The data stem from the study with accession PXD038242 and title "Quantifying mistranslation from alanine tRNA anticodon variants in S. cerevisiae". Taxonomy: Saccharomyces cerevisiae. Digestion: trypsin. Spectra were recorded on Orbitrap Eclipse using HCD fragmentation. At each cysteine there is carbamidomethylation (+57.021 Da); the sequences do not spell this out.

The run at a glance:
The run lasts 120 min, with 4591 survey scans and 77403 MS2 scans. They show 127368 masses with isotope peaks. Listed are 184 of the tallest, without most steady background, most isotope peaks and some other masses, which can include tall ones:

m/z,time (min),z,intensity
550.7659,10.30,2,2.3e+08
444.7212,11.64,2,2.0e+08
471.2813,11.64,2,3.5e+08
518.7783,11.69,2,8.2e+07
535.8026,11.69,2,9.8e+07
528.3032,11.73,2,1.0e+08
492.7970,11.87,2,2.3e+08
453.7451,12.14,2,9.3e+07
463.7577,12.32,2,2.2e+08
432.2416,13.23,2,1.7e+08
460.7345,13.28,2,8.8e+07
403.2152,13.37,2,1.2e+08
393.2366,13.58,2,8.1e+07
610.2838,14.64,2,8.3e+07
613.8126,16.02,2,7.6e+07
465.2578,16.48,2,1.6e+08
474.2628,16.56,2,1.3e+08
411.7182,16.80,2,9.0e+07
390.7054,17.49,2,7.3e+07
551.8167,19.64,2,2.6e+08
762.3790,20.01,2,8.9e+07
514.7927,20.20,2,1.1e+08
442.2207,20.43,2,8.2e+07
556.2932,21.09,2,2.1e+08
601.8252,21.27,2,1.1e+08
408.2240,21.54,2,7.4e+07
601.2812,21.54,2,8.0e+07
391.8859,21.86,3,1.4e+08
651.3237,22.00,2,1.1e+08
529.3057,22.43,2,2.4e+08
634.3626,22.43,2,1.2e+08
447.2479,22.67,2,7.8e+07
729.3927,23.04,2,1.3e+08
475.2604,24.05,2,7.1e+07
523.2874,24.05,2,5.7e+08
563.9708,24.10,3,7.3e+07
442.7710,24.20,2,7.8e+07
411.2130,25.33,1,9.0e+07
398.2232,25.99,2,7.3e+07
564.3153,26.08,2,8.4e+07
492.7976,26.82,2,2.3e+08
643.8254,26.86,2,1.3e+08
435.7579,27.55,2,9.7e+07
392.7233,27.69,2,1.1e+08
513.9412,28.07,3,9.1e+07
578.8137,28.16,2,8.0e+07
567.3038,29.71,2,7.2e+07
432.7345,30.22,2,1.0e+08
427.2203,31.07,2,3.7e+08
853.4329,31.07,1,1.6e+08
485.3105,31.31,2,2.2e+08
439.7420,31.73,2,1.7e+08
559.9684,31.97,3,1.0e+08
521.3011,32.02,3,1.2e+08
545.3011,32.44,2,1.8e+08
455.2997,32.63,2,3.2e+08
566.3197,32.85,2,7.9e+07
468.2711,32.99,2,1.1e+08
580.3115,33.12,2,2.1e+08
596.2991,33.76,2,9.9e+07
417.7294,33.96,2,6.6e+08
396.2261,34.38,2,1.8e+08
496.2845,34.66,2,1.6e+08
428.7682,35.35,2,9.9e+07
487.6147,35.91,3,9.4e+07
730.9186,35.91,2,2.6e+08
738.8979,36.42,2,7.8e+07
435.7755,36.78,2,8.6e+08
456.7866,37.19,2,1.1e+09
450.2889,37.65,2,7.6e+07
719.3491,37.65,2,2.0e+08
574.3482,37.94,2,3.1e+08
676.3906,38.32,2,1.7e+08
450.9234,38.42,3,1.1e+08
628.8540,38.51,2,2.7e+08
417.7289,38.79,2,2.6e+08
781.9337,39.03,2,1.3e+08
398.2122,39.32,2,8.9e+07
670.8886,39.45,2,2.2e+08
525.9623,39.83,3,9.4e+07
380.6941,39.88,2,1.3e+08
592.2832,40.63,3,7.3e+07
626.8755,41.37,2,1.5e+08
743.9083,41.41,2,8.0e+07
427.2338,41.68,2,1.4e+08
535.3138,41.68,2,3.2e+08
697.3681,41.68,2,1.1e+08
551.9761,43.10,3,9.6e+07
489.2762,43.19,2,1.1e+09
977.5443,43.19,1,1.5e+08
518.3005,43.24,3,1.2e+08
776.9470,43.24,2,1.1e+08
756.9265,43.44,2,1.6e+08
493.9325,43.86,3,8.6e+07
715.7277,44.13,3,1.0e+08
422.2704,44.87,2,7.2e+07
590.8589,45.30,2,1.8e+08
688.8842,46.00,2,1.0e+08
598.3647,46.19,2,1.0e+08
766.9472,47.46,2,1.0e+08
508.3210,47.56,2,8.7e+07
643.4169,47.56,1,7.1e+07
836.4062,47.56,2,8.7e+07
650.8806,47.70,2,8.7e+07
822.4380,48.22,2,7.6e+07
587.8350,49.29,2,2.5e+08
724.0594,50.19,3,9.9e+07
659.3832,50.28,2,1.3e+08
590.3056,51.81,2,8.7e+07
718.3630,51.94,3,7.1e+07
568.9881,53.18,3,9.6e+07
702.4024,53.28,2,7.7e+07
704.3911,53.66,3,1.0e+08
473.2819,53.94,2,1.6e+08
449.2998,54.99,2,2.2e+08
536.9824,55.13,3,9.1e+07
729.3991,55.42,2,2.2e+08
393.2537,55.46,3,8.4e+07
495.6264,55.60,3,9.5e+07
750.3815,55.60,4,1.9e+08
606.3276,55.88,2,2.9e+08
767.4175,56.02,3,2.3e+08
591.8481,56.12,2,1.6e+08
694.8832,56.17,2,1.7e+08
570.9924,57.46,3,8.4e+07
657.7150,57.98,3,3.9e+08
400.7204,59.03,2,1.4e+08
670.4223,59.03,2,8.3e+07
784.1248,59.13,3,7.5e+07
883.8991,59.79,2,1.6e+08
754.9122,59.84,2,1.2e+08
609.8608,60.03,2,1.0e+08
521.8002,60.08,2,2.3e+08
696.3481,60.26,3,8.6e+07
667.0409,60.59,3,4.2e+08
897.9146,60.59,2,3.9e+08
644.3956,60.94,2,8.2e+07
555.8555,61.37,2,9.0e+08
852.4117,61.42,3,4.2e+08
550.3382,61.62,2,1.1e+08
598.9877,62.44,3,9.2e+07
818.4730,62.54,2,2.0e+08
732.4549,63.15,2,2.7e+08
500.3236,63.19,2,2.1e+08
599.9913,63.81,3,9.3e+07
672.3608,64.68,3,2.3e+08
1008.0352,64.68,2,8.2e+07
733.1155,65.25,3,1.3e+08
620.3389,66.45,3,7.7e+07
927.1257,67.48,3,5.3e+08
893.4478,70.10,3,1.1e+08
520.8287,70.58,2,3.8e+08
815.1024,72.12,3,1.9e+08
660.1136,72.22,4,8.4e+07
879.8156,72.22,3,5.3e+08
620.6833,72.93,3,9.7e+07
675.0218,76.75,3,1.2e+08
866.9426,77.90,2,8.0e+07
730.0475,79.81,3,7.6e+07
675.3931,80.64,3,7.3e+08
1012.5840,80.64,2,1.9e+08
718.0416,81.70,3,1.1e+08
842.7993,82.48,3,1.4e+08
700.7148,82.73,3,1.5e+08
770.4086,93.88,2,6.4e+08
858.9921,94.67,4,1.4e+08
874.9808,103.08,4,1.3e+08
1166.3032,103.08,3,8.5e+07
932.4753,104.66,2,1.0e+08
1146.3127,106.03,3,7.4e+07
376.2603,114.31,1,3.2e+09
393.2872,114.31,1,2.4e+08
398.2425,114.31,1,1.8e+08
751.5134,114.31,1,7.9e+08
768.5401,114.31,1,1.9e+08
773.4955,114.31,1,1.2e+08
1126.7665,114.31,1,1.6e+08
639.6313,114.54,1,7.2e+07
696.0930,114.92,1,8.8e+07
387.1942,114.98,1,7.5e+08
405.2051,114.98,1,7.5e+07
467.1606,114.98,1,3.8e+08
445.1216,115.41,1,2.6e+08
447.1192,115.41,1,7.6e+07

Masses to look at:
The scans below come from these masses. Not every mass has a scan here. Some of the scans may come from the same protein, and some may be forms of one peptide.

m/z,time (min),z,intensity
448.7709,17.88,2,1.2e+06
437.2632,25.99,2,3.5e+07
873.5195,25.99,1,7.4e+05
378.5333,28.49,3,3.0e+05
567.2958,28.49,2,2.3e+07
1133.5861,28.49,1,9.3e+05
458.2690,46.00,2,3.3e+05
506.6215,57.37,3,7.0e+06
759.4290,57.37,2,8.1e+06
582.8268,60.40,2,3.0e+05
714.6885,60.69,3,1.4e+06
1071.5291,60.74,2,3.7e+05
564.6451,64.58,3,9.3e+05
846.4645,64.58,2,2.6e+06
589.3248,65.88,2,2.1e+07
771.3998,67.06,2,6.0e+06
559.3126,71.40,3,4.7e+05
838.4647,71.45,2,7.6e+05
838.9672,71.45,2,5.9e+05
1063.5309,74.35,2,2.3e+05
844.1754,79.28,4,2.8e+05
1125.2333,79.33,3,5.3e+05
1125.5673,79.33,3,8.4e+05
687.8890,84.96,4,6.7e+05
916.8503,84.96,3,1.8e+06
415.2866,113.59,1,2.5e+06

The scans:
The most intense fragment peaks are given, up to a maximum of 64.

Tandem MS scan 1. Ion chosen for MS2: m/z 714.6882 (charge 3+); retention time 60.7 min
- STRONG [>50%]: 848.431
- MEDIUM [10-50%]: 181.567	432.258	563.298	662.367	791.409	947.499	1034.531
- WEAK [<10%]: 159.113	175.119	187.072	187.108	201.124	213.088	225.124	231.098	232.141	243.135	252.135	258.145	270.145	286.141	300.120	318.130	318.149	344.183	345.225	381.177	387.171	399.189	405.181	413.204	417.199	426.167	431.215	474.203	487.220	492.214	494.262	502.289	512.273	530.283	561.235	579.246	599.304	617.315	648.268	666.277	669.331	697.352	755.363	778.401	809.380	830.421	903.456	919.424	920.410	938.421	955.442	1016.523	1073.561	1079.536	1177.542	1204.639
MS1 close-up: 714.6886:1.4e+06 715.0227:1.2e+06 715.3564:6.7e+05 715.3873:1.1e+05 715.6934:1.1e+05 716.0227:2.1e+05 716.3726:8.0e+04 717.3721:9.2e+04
Candidate: VSTELSSSM[Oxidation]K[Acetyl]SVGEVMSIGR (confident, 99%)
Protein: Multifunctional protein URA2 (URA2, P07259)
Matched peaks:
159.113: a2
175.119: y1
187.072: int GE
187.108: b2
201.124: int LS
213.088: int TE-18
225.124: int EL-18
231.098: int TE
232.141: y2
243.135: int EL
258.145: int K[Acetyl]S
270.145: b3-18
286.141: int VGE
300.120: int STE-18
318.130: int STE
318.149: int M[Oxidation]K[Acetyl]
344.183: int TEL
345.225: y3
387.171: int SM[Oxidation]K[Acetyl]-18
399.189: b4-18
405.181: int SM[Oxidation]K[Acetyl]
417.199: b4
431.215: int STEL
432.258: y4
492.214: int SSM[Oxidation]K[Acetyl]
502.289: a5
512.273: b5-18
530.283: b5
563.298: y5
599.304: b6-18
617.315: b6
662.367: y6
791.409: y7
830.421: y8-18
848.431: y8
920.410: b9-18
938.421: b9
947.499: y9
1016.523: y10-18
1034.531: y10
1177.542: b11-18
1204.639: y11

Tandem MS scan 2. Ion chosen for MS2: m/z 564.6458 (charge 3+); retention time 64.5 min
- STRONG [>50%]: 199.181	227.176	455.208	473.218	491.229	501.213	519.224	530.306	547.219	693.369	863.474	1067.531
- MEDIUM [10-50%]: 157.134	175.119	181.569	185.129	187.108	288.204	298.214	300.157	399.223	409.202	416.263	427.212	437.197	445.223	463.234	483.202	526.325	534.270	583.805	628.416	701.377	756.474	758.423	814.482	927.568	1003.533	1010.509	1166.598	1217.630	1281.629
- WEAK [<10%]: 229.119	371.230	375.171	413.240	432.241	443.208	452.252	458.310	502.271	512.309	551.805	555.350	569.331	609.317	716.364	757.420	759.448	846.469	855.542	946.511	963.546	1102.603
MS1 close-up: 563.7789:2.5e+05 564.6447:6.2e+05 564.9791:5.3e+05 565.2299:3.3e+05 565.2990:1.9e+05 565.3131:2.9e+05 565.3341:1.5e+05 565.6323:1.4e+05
Candidate: ILAIDVGM[Oxidation]K[Acetyl]YNQIR (confident, 99%)
Protein: Multifunctional protein URA2 (URA2, P07259)
Matched peaks:
175.119: y1
199.181: a2
227.176: b2
288.204: y2
298.214: b3
300.157: int AID
375.171: int GM[Oxidation]K[Acetyl]
399.223: int AIDV
413.240: int LAID
416.263: y3
432.241: y6(2+)
502.271: y8-64(2+)
526.325: b5
530.306: y4
534.270: y8(2+)
551.805: y9-64(2+)
583.805: y9(2+)
693.369: y5
846.469: p(2+)
863.474: y6
946.511: y7-64
1003.533: y8-64
1010.509: y7
1067.531: y8
1102.603: y9-64
1166.598: y9
1217.630: y10-64
1281.629: y10

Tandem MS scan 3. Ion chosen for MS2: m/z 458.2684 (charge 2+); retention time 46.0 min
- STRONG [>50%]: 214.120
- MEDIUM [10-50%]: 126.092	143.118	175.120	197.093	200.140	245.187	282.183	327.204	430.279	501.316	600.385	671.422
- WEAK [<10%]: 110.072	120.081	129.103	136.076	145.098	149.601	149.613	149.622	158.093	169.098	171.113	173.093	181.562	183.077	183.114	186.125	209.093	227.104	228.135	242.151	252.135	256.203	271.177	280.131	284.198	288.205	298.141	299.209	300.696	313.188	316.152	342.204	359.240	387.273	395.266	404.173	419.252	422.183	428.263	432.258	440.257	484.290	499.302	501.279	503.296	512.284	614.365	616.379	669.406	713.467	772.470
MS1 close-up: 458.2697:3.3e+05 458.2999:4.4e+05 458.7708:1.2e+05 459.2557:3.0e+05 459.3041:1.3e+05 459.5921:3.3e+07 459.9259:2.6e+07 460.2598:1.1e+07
Candidate: [Acetyl]-TTAVNVIR (fairly confident, 90%)
Protein: Multifunctional protein URA2 (URA2, P07259)
Matched peaks:
158.093: y1-17
175.120: y1
227.104: b2-18
271.177: y2-17
288.205: y2
298.141: b3-18
300.696: y5(2+)
313.188: int VNV
316.152: b3
327.204: int NVI
387.273: y3
484.290: y4-17
501.316: y4
600.385: y5
671.422: y6
772.470: y7

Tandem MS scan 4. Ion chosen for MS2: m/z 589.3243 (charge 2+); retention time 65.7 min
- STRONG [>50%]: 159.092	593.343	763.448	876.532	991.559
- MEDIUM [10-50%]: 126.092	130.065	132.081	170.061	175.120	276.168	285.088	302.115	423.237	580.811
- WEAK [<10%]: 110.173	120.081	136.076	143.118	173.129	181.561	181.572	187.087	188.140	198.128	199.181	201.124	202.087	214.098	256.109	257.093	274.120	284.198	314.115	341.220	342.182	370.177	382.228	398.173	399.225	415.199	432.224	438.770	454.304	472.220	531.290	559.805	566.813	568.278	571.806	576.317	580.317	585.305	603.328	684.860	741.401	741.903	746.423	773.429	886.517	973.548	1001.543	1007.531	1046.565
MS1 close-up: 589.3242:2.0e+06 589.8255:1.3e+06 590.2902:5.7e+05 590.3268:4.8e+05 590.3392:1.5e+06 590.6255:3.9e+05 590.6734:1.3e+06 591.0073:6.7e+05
Candidate: WDLK[Acetyl]K[Acetyl]FTR (fairly confident, 90%)
Protein: Multifunctional protein URA2 (URA2, P07259)
Matched peaks:
120.081: Imm-F
126.092: Imm-K(ac)-17
143.118: Imm-K(ac)
159.092: Imm-W
175.120: y1
274.120: a2
276.168: y2
284.198: int LK[Acetyl]
302.115: b2
341.220: int K[Acetyl]K[Acetyl]
382.228: y5(2+)
399.225: int DLK[Acetyl]
415.199: b3
423.237: y3
438.770: y6(2+)
454.304: int LK[Acetyl]K[Acetyl]
568.278: b4-17
576.317: y4-17
580.317: p-18(2+)
580.811: p-17(2+)
585.305: b4
593.343: y4
746.423: y5-17
763.448: y5
876.532: y6
973.548: y7-18
991.559: y7

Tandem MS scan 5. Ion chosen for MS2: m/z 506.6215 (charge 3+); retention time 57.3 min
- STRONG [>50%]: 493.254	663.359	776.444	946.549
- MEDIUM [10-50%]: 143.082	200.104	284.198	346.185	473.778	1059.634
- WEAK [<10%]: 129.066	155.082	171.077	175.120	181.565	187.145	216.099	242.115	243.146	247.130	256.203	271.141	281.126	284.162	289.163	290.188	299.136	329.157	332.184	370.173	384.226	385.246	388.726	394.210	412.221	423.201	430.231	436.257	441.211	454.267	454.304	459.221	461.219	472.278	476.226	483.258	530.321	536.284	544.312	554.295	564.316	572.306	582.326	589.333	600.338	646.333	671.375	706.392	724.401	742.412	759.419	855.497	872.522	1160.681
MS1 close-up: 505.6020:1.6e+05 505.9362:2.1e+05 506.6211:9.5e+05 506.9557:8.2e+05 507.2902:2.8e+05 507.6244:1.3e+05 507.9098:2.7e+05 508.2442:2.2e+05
Candidate: AAGASTLK[Acetyl]LK[Acetyl]FGNR (fairly confident, 90%)
Protein: Multifunctional protein URA2 (URA2, P07259)
Matched peaks:
129.066: int AG
143.082: b2
175.120: y1
200.104: b3
216.099: int GAS
243.146: a4
247.130: y4(2+)
256.203: int LK[Acetyl]-28
271.141: b4
284.198: int LK[Acetyl]
289.163: y2
329.157: y3-17
332.184: y5(2+)
346.185: y3
385.246: int TLK[Acetyl]
388.726: y6(2+)
441.211: b6-18
454.304: int K[Acetyl]LK[Acetyl]
459.221: b6
472.278: int STLK[Acetyl]
473.778: y7(2+)
476.226: y4-17
493.254: y4
530.321: y8(2+)
544.312: a7
554.295: b7-18
572.306: b7
646.333: y5-17
663.359: y5
724.401: b8-18
742.412: b8
759.419: y6-17
776.444: y6
855.497: b9
946.549: y7
1059.634: y8
1160.681: y9

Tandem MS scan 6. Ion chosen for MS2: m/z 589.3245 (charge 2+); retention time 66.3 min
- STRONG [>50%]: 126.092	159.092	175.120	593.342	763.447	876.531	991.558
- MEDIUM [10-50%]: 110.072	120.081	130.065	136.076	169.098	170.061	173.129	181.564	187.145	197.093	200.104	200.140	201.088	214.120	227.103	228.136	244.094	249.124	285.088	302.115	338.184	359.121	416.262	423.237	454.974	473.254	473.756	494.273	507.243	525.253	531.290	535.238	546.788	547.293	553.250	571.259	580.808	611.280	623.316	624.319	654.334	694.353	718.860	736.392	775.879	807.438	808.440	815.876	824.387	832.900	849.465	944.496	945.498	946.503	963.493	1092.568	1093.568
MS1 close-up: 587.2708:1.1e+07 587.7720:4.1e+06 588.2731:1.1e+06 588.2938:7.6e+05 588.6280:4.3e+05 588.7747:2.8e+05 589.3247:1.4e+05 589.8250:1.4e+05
The same precursor as scan 4. Recurring here: that scan's b2, y1, y3, y4, y5, y6 and y7.
Candidate: WDLK[Acetyl]K[Acetyl]FTR (fairly confident, 90%)
Protein: Multifunctional protein URA2 (URA2, P07259)
Matched peaks:
120.081: Imm-F
126.092: Imm-K(ac)-17
159.092: Imm-W
175.120: y1
302.115: b2
423.237: y3
580.808: p-17(2+)
593.342: y4
763.447: y5
876.531: y6
991.558: y7

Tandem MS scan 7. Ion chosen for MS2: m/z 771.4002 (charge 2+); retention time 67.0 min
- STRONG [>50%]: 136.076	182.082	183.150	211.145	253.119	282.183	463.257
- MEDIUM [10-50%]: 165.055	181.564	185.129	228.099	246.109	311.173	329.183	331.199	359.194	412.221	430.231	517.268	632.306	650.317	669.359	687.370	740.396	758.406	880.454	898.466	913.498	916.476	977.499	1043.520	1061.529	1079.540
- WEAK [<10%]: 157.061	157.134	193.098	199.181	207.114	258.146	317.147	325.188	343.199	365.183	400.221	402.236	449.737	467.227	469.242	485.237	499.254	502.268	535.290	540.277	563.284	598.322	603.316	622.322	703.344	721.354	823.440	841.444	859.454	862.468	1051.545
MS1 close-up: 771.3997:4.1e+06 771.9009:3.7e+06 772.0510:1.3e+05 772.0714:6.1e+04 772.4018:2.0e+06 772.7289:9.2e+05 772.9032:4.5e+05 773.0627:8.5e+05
Candidate: SSALASK[Acetyl]ATGYPLAY (confident, 99%)
Protein: Multifunctional protein URA2 (URA2, P07259) (or a close relative)
Matched peaks:
136.076: Imm-Y
157.061: b2-18
157.134: int AL-28
182.082: y1
183.150: int PL-28
185.129: int AL
211.145: int PL
228.099: b3-18
246.109: b3
253.119: y2
258.146: int SK[Acetyl]
282.183: int PLA
311.173: int ASK[Acetyl]-18
325.188: int K[Acetyl]AT-18
329.183: int ASK[Acetyl]
331.199: a4
343.199: int K[Acetyl]AT
359.194: b4
400.221: int ASK[Acetyl]A
402.236: a5
412.221: b5-18
430.231: b5
449.737: b10-18(2+)
463.257: y4
499.254: b6-18
517.268: b6
540.277: b11(2+)
669.359: b7-18
687.370: b7
740.396: b8-18
758.406: b8
841.444: b9-18
859.454: b9
898.466: b10-18
916.476: b10
1051.545: a11
1061.529: b11-18
1079.540: b11

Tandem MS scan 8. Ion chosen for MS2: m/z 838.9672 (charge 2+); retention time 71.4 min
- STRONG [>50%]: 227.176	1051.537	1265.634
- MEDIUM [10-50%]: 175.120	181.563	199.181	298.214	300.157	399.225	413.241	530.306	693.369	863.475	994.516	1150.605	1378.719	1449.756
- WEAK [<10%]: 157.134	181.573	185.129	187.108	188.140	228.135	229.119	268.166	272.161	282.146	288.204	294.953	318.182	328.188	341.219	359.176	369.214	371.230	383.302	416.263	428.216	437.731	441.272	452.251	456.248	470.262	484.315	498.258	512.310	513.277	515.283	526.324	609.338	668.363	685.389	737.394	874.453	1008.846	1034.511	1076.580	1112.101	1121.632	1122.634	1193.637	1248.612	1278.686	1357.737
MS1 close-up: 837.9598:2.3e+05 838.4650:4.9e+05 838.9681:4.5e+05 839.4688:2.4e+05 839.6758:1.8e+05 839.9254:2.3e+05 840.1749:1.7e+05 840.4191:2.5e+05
Candidate: ILAIDVGMK[Acetyl]YNQIR via the M+1 peak (confident, 99%)
Protein: Multifunctional protein URA2 (URA2, P07259)
Matched peaks:
157.134: int LA-28
175.120: y1
185.129: int LA
199.181: a2
227.176: b2
229.119: int ID
288.204: y2
298.214: b3
300.157: int AID
328.188: int IDV
359.176: int GMK[Acetyl]
399.225: int AIDV
413.241: int LAID
416.263: y3
513.277: y4-17
526.324: b5
530.306: y4
693.369: y5
863.475: y6
994.516: y7
1034.511: y8-17
1051.537: y8
1150.605: y9
1248.612: y10-17
1265.634: y10
1378.719: y11
1449.756: y12

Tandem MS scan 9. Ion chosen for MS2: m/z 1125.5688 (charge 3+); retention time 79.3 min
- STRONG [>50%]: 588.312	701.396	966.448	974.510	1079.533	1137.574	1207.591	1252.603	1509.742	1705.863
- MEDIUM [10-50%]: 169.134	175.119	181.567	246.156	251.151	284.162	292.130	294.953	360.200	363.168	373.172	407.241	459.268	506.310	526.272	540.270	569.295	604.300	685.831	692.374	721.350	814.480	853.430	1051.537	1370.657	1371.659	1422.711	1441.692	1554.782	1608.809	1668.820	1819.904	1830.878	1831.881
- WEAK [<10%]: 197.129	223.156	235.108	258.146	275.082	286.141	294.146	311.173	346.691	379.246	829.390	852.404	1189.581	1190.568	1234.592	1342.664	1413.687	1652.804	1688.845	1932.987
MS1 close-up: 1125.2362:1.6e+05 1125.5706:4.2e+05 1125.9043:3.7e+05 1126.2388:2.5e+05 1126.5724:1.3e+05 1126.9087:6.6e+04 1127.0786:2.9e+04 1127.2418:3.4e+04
Candidate: HLGVVGECNIQYALNPVSK[Acetyl]DYCIIEVNAR via the M+1 peak (confident, 99%)
Protein: Multifunctional protein URA2 (URA2, P07259)
Matched peaks:
169.134: int PV-28
175.119: y1
197.129: int PV
223.156: a2
235.108: int YA
246.156: y2
251.151: b2
258.146: int SK[Acetyl]
275.082: int CN
284.162: int PVS
286.141: int K[Acetyl]D
292.130: int QY
311.173: int NPV
346.691: b7(2+)
360.200: y3
363.168: int QYA
373.172: int SK[Acetyl]D
379.246: a4
407.241: b4
459.268: y4
506.310: b5
540.270: b10(2+)
569.295: y9(2+)
588.312: y5
604.300: b11(2+)
685.831: b12(2+)
692.374: b7
701.396: y6
721.350: b13(2+)
814.480: y7
852.404: b8
853.430: y14(2+)
966.448: b9
974.510: y8
1051.537: a10
1079.533: b10
1137.574: y9
1189.581: b11-18
1190.568: b11-17
1207.591: b11
1234.592: y10-18
1252.603: y10
1342.664: a12
1370.657: b12
1371.659: b12 isotope
1422.711: y11
1441.692: b13
1509.742: y12
1554.782: b14
1608.809: y13
1668.820: b15
1688.845: y14-17
1705.863: y14
1819.904: y15
1932.987: y16

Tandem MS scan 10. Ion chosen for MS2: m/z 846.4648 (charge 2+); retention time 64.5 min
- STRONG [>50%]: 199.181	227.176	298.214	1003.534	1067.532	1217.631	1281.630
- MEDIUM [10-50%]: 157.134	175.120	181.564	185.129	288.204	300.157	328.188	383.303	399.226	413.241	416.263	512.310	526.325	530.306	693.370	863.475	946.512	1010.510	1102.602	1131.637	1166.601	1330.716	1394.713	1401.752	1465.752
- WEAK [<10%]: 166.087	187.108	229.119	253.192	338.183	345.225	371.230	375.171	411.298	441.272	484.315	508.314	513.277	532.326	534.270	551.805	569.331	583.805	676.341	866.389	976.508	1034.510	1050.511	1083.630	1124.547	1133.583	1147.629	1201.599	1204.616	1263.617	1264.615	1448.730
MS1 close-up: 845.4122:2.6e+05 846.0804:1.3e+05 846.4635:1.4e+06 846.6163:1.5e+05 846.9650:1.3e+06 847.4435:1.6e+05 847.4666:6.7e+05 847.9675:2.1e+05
Same neutral mass as scan 2, at another charge and at about the same time. Shared peaks include scan 2's y5, y6, y7, y8, y8(2+), y9, y9(2+) and y10.
Candidate: ILAIDVGM[Oxidation]K[Acetyl]YNQIR (confident, 99%)
Protein: Multifunctional protein URA2 (URA2, P07259)
Matched peaks:
157.134: int LA-28
175.120: y1
185.129: int LA
199.181: a2
227.176: b2
229.119: int ID
288.204: y2
298.214: b3
300.157: int AID
328.188: int IDV
375.171: int GM[Oxidation]K[Acetyl]
383.303: a4
399.226: int AIDV
411.298: b4
413.241: int LAID
416.263: y3
508.314: b5-18
513.277: y4-17
526.325: b5
530.306: y4
534.270: y8(2+)
551.805: y9-64(2+)
583.805: y9(2+)
676.341: y5-17
693.370: y5
863.475: y6
946.512: y7-64
1003.534: y8-64
1010.510: y7
1050.511: y8-17
1067.532: y8
1102.602: y9-64
1166.601: y9
1217.631: y10-64
1263.617: y10-18
1264.615: y10-18 isotope
1281.630: y10
1330.716: y11-64
1394.713: y11
1401.752: y12-64
1448.730: y12-17
1465.752: y12

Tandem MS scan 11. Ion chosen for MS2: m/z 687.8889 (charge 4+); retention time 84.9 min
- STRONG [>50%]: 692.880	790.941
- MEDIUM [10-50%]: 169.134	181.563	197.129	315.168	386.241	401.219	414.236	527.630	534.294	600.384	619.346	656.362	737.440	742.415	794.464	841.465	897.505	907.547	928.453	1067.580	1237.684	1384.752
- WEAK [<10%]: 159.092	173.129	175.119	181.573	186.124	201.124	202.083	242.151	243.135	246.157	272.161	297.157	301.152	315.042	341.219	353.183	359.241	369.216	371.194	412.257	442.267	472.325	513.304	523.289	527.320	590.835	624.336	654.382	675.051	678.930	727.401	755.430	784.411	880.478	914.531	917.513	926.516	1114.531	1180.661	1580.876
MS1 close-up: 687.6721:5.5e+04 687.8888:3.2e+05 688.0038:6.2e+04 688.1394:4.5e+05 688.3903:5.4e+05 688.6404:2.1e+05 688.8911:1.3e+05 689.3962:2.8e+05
Candidate: LSNVLEAK[Acetyl]K[Acetyl]TPVFGICLGHQLIAR (fairly confident, 90%)
Protein: Multifunctional protein URA2 (URA2, P07259)
Matched peaks:
169.134: int PV-28
173.129: a2
175.119: y1
197.129: int PV
201.124: b2
202.083: int SN
242.151: int AK[Acetyl]
243.135: int LE
246.157: y2
272.161: int K[Acetyl]T
297.157: b3-18
301.152: int SNV
315.168: b3
341.219: int K[Acetyl]K[Acetyl]
353.183: int EAK[Acetyl]-18
359.241: y3
369.216: int K[Acetyl]TP
371.194: int EAK[Acetyl]
386.241: a4
401.219: int PVFG
412.257: int AK[Acetyl]K[Acetyl]
414.236: b4
442.267: int K[Acetyl]K[Acetyl]T
472.325: y4
513.304: int AK[Acetyl]K[Acetyl]T
527.320: b5
527.630: y14(3+)
534.294: y9(2+)
590.835: y10(2+)
600.384: y5
619.346: y11(2+)
656.362: b6
692.880: y12(2+)
727.401: b7
737.440: y6
742.415: y13(2+)
790.941: y14(2+)
794.464: y7
880.478: b8-17
897.505: b8
907.547: y8
917.513: y16-18(2+)
926.516: y16(2+)
1067.580: y9
1180.661: y10
1237.684: y11
1384.752: y12
1580.876: y14

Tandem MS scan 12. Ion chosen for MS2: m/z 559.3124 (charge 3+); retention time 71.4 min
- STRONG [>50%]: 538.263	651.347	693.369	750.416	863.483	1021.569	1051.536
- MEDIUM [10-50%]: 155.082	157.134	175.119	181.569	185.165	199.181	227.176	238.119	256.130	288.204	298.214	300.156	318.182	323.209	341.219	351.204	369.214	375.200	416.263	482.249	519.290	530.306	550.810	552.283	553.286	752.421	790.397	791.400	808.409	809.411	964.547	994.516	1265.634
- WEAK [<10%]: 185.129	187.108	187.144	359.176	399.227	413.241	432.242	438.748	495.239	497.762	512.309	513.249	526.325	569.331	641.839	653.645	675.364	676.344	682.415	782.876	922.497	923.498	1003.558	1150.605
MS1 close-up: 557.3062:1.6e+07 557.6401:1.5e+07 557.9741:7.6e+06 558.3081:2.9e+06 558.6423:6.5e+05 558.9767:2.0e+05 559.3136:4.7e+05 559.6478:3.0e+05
Compared with scan 10, this peptide measures about 16.00 Da lighter. Shared peaks include scan 10's b3, b5, y1, y2, y3, y4, y5 and y6. Moved by the same mass: that scan's y7 to 994.516, y8 to 1051.536, y9 to 1150.605, y10 to 1265.634.
Candidate: ILAIDVGMK[Acetyl]YNQIR (confident, 99%)
Protein: Multifunctional protein URA2 (URA2, P07259)
Matched peaks:
175.119: y1
199.181: a2
227.176: b2
288.204: y2
298.214: b3
300.156: int AID
359.176: int GMK[Acetyl]
399.227: int AIDV
413.241: int LAID
416.263: y3
432.242: y6(2+)
497.762: y7(2+)
526.325: b5
530.306: y4
676.344: y5-17
682.415: b7
693.369: y5
863.483: y6
994.516: y7
1051.536: y8
1150.605: y9
1265.634: y10

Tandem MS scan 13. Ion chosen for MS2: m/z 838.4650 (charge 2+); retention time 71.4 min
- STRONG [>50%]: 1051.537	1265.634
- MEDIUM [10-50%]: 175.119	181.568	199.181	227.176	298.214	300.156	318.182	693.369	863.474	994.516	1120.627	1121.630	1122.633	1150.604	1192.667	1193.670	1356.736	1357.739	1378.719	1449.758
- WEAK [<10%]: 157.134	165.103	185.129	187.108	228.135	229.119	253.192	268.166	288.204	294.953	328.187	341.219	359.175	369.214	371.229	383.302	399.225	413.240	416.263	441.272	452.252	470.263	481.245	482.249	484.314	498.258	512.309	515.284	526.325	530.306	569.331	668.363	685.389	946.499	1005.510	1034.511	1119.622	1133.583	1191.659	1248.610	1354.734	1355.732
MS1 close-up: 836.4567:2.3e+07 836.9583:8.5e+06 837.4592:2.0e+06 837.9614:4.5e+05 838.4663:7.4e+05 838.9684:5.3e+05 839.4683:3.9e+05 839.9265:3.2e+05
The same neutral mass as scan 12, at another charge and at about the same time. Shared peaks include that scan's y3, y4, y5, y6, y7, y8, y9 and y10.
Candidate: ILAIDVGMK[Acetyl]YNQIR (confident, 99%)
Protein: Multifunctional protein URA2 (URA2, P07259)
Matched peaks:
157.134: int LA-28
175.119: y1
185.129: int LA
199.181: a2
227.176: b2
229.119: int ID
288.204: y2
298.214: b3
300.156: int AID
328.187: int IDV
359.175: int GMK[Acetyl]
399.225: int AIDV
413.240: int LAID
416.263: y3
526.325: b5
530.306: y4
693.369: y5
863.474: y6
994.516: y7
1034.511: y8-17
1051.537: y8
1133.583: y9-17
1150.604: y9
1248.610: y10-17
1265.634: y10
1378.719: y11
1449.758: y12

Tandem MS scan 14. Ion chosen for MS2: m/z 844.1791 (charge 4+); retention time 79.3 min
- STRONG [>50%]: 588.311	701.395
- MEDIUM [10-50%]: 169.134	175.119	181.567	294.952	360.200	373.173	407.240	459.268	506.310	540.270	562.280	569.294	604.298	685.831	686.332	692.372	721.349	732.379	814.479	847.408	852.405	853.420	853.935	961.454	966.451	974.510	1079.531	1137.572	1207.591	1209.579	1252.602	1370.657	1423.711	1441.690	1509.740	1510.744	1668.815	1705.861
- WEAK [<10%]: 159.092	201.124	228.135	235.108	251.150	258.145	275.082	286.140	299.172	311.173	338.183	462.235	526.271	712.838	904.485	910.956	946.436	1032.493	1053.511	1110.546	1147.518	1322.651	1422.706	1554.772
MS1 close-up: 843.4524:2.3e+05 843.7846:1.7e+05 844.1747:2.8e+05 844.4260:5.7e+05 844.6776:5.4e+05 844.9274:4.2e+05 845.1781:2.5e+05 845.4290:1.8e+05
Candidate: HLGVVGECNIQYALNPVSK[Acetyl]DYCIIEVNAR (confident, 99%)
Protein: Multifunctional protein URA2 (URA2, P07259)
Matched peaks:
175.119: y1
228.135: int NI
235.108: int YA
251.150: b2
258.145: int SK[Acetyl]
275.082: int CN
286.140: int K[Acetyl]D
299.172: int ALN
311.173: int NPV
360.200: y3
373.173: int SK[Acetyl]D
407.240: b4
459.268: y4
462.235: int YALN
506.310: b5
540.270: b10(2+)
569.294: y9(2+)
588.311: y5
604.298: b11(2+)
685.831: b12(2+)
686.332: b12(2+) isotope
692.372: b7
701.395: y6
712.838: b13-17(2+)
721.349: b13(2+)
814.479: y7
852.405: b8
966.451: b9
974.510: y8
1079.531: b10
1110.546: b20-17(2+)
1137.572: y9
1207.591: b11
1252.602: y10
1370.657: b12
1422.706: y11
1423.711: y11 isotope
1441.690: b13
1509.740: y12
1510.744: y12 isotope
1554.772: b14
1668.815: b15
1705.861: y14

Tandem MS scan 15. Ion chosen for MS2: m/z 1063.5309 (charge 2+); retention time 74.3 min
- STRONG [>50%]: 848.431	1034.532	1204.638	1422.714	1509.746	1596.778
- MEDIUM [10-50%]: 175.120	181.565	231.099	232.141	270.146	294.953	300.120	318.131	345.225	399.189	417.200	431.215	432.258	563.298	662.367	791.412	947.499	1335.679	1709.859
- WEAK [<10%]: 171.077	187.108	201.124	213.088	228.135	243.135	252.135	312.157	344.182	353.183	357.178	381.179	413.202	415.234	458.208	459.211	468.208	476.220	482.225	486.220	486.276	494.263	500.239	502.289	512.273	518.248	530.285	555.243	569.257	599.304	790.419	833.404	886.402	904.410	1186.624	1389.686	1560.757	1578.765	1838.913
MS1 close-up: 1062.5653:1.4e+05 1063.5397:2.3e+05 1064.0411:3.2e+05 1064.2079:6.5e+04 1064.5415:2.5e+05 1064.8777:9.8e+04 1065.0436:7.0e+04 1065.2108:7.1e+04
Against scan 1, this peptide measures about 16.00 Da lighter. The peaks in common include scan 1's y4, y5, y6, y7, y8, y9, y10 and y11.
Candidate: VSTELSSSMK[Acetyl]SVGEVMSIGR (confident, 99%)
Protein: Multifunctional protein URA2 (URA2, P07259)
Matched peaks:
175.120: y1
187.108: b2
201.124: int LS
213.088: int TE-18
231.099: int TE
232.141: y2
243.135: int EL
270.146: b3-18
300.120: int STE-18
318.131: int STE
344.182: int TEL
345.225: y3
399.189: b4-18
415.234: y4-17
417.200: b4
431.215: int STEL
432.258: y4
476.220: int SSMK[Acetyl]
502.289: a5
512.273: b5-18
530.285: b5
563.298: y5
599.304: b6-18
662.367: y6
791.412: y7
848.431: y8
904.410: b9-18
947.499: y9
1034.532: y10
1186.624: y11-18
1204.638: y11
1335.679: y12
1422.714: y13
1509.746: y14
1578.765: y15-18
1596.778: y15
1709.859: y16
1838.913: y17

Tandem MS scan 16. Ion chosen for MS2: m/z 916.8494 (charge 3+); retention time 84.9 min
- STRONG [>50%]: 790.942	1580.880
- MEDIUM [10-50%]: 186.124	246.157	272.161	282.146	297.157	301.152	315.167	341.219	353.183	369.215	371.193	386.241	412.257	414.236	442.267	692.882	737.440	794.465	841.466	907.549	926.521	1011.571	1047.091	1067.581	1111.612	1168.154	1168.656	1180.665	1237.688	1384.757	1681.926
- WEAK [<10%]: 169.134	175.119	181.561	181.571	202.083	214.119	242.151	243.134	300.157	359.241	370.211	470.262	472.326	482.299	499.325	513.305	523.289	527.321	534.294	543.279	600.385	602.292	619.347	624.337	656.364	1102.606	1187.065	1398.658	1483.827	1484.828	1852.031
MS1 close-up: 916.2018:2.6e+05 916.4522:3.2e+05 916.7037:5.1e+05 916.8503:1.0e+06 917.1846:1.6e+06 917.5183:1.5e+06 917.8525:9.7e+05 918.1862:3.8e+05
The same neutral mass as scan 11, at another charge and at about the same time. The peaks in common include scan 11's y10, y11, y11(2+), y12, y12(2+), y14, y14(2+) and y16(2+).
Candidate: LSNVLEAK[Acetyl]K[Acetyl]TPVFGICLGHQLIAR (fairly confident, 90%)
Protein: Multifunctional protein URA2 (URA2, P07259)
Matched peaks:
175.119: y1
186.124: int NV-28
202.083: int SN
214.119: int NV
242.151: int AK[Acetyl]
243.134: int LE
246.157: y2
272.161: int K[Acetyl]T
297.157: b3-18
301.152: int SNV
315.167: b3
341.219: int K[Acetyl]K[Acetyl]
353.183: int EAK[Acetyl]-18
359.241: y3
369.215: int K[Acetyl]TP
371.193: int EAK[Acetyl]
386.241: a4
412.257: int AK[Acetyl]K[Acetyl]
414.236: b4
442.267: int K[Acetyl]K[Acetyl]T
472.326: y4
499.325: a5
513.305: int AK[Acetyl]K[Acetyl]T
527.321: b5
534.294: y9(2+)
600.385: y5
619.347: y11(2+)
656.364: b6
692.882: y12(2+)
737.440: y6
790.942: y14(2+)
794.465: y7
907.549: y8
926.521: y16(2+)
1011.571: y17(2+)
1047.091: y18(2+)
1067.581: y9
1102.606: y19-18(2+)
1111.612: y19(2+)
1168.154: y20(2+)
1168.656: b10
1180.665: y10
1237.688: y11
1384.757: y12
1483.827: y13
1484.828: y13 isotope
1580.880: y14
1852.031: y16

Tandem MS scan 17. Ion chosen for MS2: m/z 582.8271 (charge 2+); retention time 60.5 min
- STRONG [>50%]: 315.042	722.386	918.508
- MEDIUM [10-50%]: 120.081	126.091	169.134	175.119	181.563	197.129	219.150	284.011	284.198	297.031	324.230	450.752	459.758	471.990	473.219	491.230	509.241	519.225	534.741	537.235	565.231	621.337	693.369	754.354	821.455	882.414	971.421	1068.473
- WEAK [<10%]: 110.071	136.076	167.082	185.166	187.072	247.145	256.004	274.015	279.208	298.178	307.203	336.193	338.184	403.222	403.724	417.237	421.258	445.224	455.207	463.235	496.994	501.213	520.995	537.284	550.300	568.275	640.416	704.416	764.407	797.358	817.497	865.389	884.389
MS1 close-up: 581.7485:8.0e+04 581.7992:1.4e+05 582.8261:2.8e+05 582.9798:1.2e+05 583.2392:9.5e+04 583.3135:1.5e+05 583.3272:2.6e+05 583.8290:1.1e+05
Candidate: FVPVTAEFVR (confident, 99%)
Protein: Multifunctional protein URA2 (URA2, P07259)
Matched peaks:
120.081: Imm-F
175.119: y1
219.150: a2
247.145: b2
298.178: int PVT
421.258: y3
450.752: y8-18(2+)
459.758: y8(2+)
550.300: y4
621.337: y5
722.386: y6
821.455: y7
918.508: y8

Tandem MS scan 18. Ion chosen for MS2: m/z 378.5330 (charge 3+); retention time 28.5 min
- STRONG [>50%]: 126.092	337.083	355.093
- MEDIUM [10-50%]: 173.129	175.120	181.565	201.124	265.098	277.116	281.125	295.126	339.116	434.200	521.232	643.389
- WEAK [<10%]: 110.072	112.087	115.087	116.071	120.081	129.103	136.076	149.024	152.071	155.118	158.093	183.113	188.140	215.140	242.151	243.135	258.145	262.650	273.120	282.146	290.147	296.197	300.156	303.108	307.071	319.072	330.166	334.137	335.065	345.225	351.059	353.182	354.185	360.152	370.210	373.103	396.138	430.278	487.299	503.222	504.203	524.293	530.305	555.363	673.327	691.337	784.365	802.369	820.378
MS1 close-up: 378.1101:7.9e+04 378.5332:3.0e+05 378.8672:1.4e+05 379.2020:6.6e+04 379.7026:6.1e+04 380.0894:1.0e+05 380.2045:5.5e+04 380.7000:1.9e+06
Candidate: LSLEK[Acetyl]SGSDR (confident, 99%)
Protein: Multifunctional protein URA2 (URA2, P07259)
Matched peaks:
112.087: Imm-R-17
126.092: Imm-K(ac)-17
158.093: y1-17
173.129: a2
175.120: y1
183.113: b2-18
201.124: b2
273.120: y2-17
290.147: y2
296.197: b3-18
330.166: int SLE
360.152: y3-17
434.200: y4
503.222: y5-18
504.203: y5-17
521.232: y5
673.327: y6-18
691.337: y6
802.369: y7-18
820.378: y7

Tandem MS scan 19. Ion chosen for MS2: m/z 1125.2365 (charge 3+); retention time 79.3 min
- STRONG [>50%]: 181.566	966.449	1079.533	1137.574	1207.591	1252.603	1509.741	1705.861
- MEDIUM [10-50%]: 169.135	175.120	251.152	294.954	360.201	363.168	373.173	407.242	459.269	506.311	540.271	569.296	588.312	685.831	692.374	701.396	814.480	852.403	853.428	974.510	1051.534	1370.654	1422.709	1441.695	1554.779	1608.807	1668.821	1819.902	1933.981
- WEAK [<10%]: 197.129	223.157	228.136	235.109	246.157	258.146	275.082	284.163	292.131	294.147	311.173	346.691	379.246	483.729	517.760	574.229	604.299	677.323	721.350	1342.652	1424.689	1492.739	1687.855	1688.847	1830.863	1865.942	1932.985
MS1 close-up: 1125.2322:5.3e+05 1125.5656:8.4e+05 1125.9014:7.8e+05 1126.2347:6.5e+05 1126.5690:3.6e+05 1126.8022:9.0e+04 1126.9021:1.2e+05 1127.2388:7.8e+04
Same neutral mass as scan 14, at another charge and at about the same time. Shared peaks include that scan's y7, y8, y9, y9(2+), y10, y11, y12 and y14.
Candidate: HLGVVGECNIQYALNPVSK[Acetyl]DYCIIEVNAR (confident, 99%)
Protein: Multifunctional protein URA2 (URA2, P07259)
Matched peaks:
169.135: int PV-28
175.120: y1
197.129: int PV
223.157: a2
228.136: int NI
235.109: int YA
246.157: y2
251.152: b2
258.146: int SK[Acetyl]
275.082: int CN
284.163: int PVS
292.131: int QY
311.173: int NPV
346.691: b7(2+)
360.201: y3
363.168: int QYA
373.173: int SK[Acetyl]D
379.246: a4
407.242: b4
459.269: y4
483.729: b9(2+)
506.311: b5
540.271: b10(2+)
569.296: y9(2+)
588.312: y5
604.299: b11(2+)
677.323: b12-17(2+)
685.831: b12(2+)
692.374: b7
701.396: y6
721.350: b13(2+)
814.480: y7
852.403: b8
853.428: y14(2+)
966.449: b9
974.510: y8
1051.534: a10
1079.533: b10
1137.574: y9
1207.591: b11
1252.603: y10
1370.654: b12
1422.709: y11
1441.695: b13
1509.741: y12
1554.779: b14
1608.807: y13
1668.821: b15
1687.855: y14-18
1688.847: y14-17
1705.861: y14
1819.902: y15
1932.985: y16
1933.981: b18-18

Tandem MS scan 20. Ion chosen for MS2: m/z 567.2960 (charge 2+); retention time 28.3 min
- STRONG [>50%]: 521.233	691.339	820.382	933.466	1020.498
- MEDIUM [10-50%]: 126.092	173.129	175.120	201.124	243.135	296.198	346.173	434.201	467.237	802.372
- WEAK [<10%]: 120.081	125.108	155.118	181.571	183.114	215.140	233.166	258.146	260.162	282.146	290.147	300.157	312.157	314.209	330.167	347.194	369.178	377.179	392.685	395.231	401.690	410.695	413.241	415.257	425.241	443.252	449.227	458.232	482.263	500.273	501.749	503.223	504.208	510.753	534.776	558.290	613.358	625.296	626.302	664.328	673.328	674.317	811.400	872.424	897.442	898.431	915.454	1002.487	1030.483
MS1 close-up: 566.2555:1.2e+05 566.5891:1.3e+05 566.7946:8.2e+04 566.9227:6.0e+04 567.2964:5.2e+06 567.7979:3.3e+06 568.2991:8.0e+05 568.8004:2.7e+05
The same neutral mass as scan 18, in a different charge state and at about the same time. The peaks in common include that scan's b2, y1, y2, y4, y5, y6 and y7.
Candidate: LSLEK[Acetyl]SGSDR (confident, 99%)
Protein: Multifunctional protein URA2 (URA2, P07259)
Matched peaks:
126.092: Imm-K(ac)-17
173.129: a2
175.120: y1
183.114: b2-18
201.124: b2
215.140: int LE-28
243.135: int LE
258.146: int K[Acetyl]S
282.146: int EK[Acetyl]-18
290.147: y2
296.198: b3-18
300.157: int EK[Acetyl]
312.157: int SLE-18
314.209: b3
330.167: int SLE
346.173: y6(2+)
377.179: y3
395.231: int LEK[Acetyl]-18
401.690: y7-18(2+)
410.695: y7(2+)
413.241: int LEK[Acetyl]
415.257: a4
425.241: b4-18
434.201: y4
443.252: b4
458.232: y8-18(2+)
467.237: y8(2+)
500.273: int SLEK[Acetyl]
501.749: y9-18(2+)
503.223: y5-18
504.208: y5-17
510.753: y9(2+)
521.233: y5
558.290: p-18(2+)
613.358: b5
673.328: y6-18
674.317: y6-17
691.339: y6
802.372: y7-18
820.382: y7
915.454: y8-18
933.466: y8
1002.487: y9-18
1020.498: y9

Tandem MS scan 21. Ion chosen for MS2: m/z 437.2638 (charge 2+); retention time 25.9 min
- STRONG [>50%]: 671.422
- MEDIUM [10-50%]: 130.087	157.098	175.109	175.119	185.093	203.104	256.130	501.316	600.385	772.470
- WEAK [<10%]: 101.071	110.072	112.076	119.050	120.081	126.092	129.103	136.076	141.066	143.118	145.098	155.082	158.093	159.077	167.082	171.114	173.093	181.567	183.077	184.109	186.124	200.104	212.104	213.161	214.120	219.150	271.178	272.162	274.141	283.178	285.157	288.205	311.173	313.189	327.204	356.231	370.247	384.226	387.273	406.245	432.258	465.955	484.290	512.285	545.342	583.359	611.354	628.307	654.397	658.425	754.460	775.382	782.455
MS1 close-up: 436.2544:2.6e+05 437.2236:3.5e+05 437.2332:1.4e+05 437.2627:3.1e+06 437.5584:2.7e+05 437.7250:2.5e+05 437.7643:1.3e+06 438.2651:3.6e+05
Against scan 3, this peptide measures about 42.01 Da lighter. Shared peaks include that scan's y1, y2, y3, y4, y5, y6 and y7. Moved by the same mass: that scan's b3 to 274.141.
Candidate: TTAVNVIR (confident, 99%)
Protein: Multifunctional protein URA2 (URA2, P07259)
Matched peaks:
143.118: int AV-28
145.098: int TA-28
155.082: int TA-18
158.093: y1-17
171.114: int AV
173.093: int TA
175.109: a2
175.119: y1
185.093: b2-18
186.124: int VN-28
203.104: b2
213.161: int VI
214.120: int VN
256.130: b3-18
271.178: y2-17
272.162: int TAV
274.141: b3
285.157: int AVN
288.205: y2
313.189: int VNV
327.204: int NVI
370.247: y3-17
384.226: int AVNV
387.273: y3
484.290: y4-17
501.316: y4
583.359: y5-17
600.385: y5
654.397: y6-17
671.422: y6
754.460: y7-18
772.470: y7

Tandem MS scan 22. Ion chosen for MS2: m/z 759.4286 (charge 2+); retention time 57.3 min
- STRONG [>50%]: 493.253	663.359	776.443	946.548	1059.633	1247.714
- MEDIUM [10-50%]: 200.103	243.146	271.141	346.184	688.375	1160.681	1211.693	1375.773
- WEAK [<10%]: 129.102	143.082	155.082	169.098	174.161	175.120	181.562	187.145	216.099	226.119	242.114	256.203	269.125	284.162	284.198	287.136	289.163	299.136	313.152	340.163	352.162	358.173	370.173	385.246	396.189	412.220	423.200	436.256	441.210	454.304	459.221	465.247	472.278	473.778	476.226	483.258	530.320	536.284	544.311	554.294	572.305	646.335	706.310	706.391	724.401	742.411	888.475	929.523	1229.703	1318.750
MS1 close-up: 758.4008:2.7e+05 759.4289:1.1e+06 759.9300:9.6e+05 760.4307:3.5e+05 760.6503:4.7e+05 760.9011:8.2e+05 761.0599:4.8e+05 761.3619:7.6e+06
The same neutral mass as scan 5, at another charge and at about the same time. The peaks in common include that scan's y4, y5, y6, y7, y7(2+), y8, y8(2+) and y9.
Candidate: AAGASTLK[Acetyl]LK[Acetyl]FGNR (fairly confident, 90%)
Protein: Multifunctional protein URA2 (URA2, P07259)
Matched peaks:
143.082: b2
175.120: y1
200.103: b3
216.099: int GAS
243.146: a4
256.203: int LK[Acetyl]-28
271.141: b4
284.198: int LK[Acetyl]
287.136: int AGAS
289.163: y2
340.163: b5-18
346.184: y3
358.173: b5
385.246: int TLK[Acetyl]
441.210: b6-18
454.304: int K[Acetyl]LK[Acetyl]
459.221: b6
472.278: int STLK[Acetyl]
473.778: y7(2+)
476.226: y4-17
493.253: y4
530.320: y8(2+)
544.311: a7
554.294: b7-18
572.305: b7
646.335: y5-17
663.359: y5
724.401: b8-18
742.411: b8
776.443: y6
929.523: y7-17
946.548: y7
1059.633: y8
1160.681: y9
1211.693: b12-18
1247.714: y10
1318.750: y11
1375.773: y12

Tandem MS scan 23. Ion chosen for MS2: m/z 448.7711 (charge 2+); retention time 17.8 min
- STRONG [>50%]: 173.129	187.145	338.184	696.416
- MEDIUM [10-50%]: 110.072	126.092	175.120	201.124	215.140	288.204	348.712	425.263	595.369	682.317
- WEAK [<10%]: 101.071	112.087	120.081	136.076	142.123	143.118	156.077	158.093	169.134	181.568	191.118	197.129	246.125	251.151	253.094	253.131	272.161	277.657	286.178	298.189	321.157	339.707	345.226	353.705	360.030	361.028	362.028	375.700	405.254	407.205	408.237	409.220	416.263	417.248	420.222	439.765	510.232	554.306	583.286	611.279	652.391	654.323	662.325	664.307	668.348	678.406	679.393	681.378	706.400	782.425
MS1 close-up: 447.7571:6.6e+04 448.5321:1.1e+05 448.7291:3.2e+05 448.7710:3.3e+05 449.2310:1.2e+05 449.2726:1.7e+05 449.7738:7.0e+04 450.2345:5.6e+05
Candidate: SLTK[Acetyl]HLR (fairly confident, 85%); or SLTK[Acetyl]HIR (doubtful, 10%)
Protein: Multifunctional protein URA2 (URA2, P07259) (or a close relative)
Matched peaks under the best match:
110.072: Imm-H
112.087: Imm-R-17
126.092: Imm-K(ac)-17
143.118: Imm-K(ac)
158.093: y1-17
173.129: a2
175.120: y1
187.145: int LT-28
197.129: int LT-18
201.124: b2
215.140: int LT
251.151: int HL
272.161: int TK[Acetyl]
288.204: y2
298.189: y4(2+)
339.707: y5-18(2+)
348.712: y5(2+)
405.254: y6(2+)
408.237: y3-17
409.220: int TK[Acetyl]H
425.263: y3
439.765: p-18(2+)
595.369: y4
678.406: y5-18
679.393: y5-17
696.416: y5

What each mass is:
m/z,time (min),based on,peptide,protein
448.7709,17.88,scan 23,SLTK[Acetyl]HLR,URA2 (or a close relative)
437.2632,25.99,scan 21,TTAVNVIR,URA2
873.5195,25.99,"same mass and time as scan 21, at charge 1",TTAVNVIR,URA2
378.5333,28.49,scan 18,LSLEK[Acetyl]SGSDR,URA2
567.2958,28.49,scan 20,LSLEK[Acetyl]SGSDR,URA2
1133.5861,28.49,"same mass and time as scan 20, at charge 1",LSLEK[Acetyl]SGSDR,URA2
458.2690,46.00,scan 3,[Acetyl]-TTAVNVIR,URA2
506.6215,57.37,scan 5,AAGASTLK[Acetyl]LK[Acetyl]FGNR,URA2
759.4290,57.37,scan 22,AAGASTLK[Acetyl]LK[Acetyl]FGNR,URA2
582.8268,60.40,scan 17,FVPVTAEFVR,URA2
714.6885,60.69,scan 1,VSTELSSSM[Oxidation]K[Acetyl]SVGEVMSIGR,URA2
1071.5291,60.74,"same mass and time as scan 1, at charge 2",VSTELSSSM[Oxidation]K[Acetyl]SVGEVMSIGR,URA2
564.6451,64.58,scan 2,ILAIDVGM[Oxidation]K[Acetyl]YNQIR,URA2
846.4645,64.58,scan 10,ILAIDVGM[Oxidation]K[Acetyl]YNQIR,URA2
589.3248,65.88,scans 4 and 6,WDLK[Acetyl]K[Acetyl]FTR,URA2
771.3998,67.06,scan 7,SSALASK[Acetyl]ATGYPLAY,URA2 (or a close relative)
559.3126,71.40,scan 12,ILAIDVGMK[Acetyl]YNQIR,URA2
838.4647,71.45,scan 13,ILAIDVGMK[Acetyl]YNQIR,URA2
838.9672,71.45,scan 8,ILAIDVGMK[Acetyl]YNQIR via the M+1 peak,URA2
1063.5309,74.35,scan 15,VSTELSSSMK[Acetyl]SVGEVMSIGR,URA2
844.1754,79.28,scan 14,HLGVVGECNIQYALNPVSK[Acetyl]DYCIIEVNAR,URA2
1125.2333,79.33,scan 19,HLGVVGECNIQYALNPVSK[Acetyl]DYCIIEVNAR,URA2
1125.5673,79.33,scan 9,HLGVVGECNIQYALNPVSK[Acetyl]DYCIIEVNAR via the M+1 peak,URA2
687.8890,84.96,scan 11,LSNVLEAK[Acetyl]K[Acetyl]TPVFGICLGHQLIAR,URA2
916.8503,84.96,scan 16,LSNVLEAK[Acetyl]K[Acetyl]TPVFGICLGHQLIAR,URA2
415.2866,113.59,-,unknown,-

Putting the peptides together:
- Scans 1, 2, 3, 4, 5, 6, 7, 8, 9, 10, 11, 12, 13, 14, 15, 16, 17, 18, 19, 20, 21, 22 and 23: 11 peptides of Multifunctional protein URA2 (URA2, P07259). These scans cover residues 146-152, 161-170, 229-242, 287-324, 497-506, 693-729, 733-747 and 787-814 of its 2214 residues. 2 of the peptides could also come from a close relative.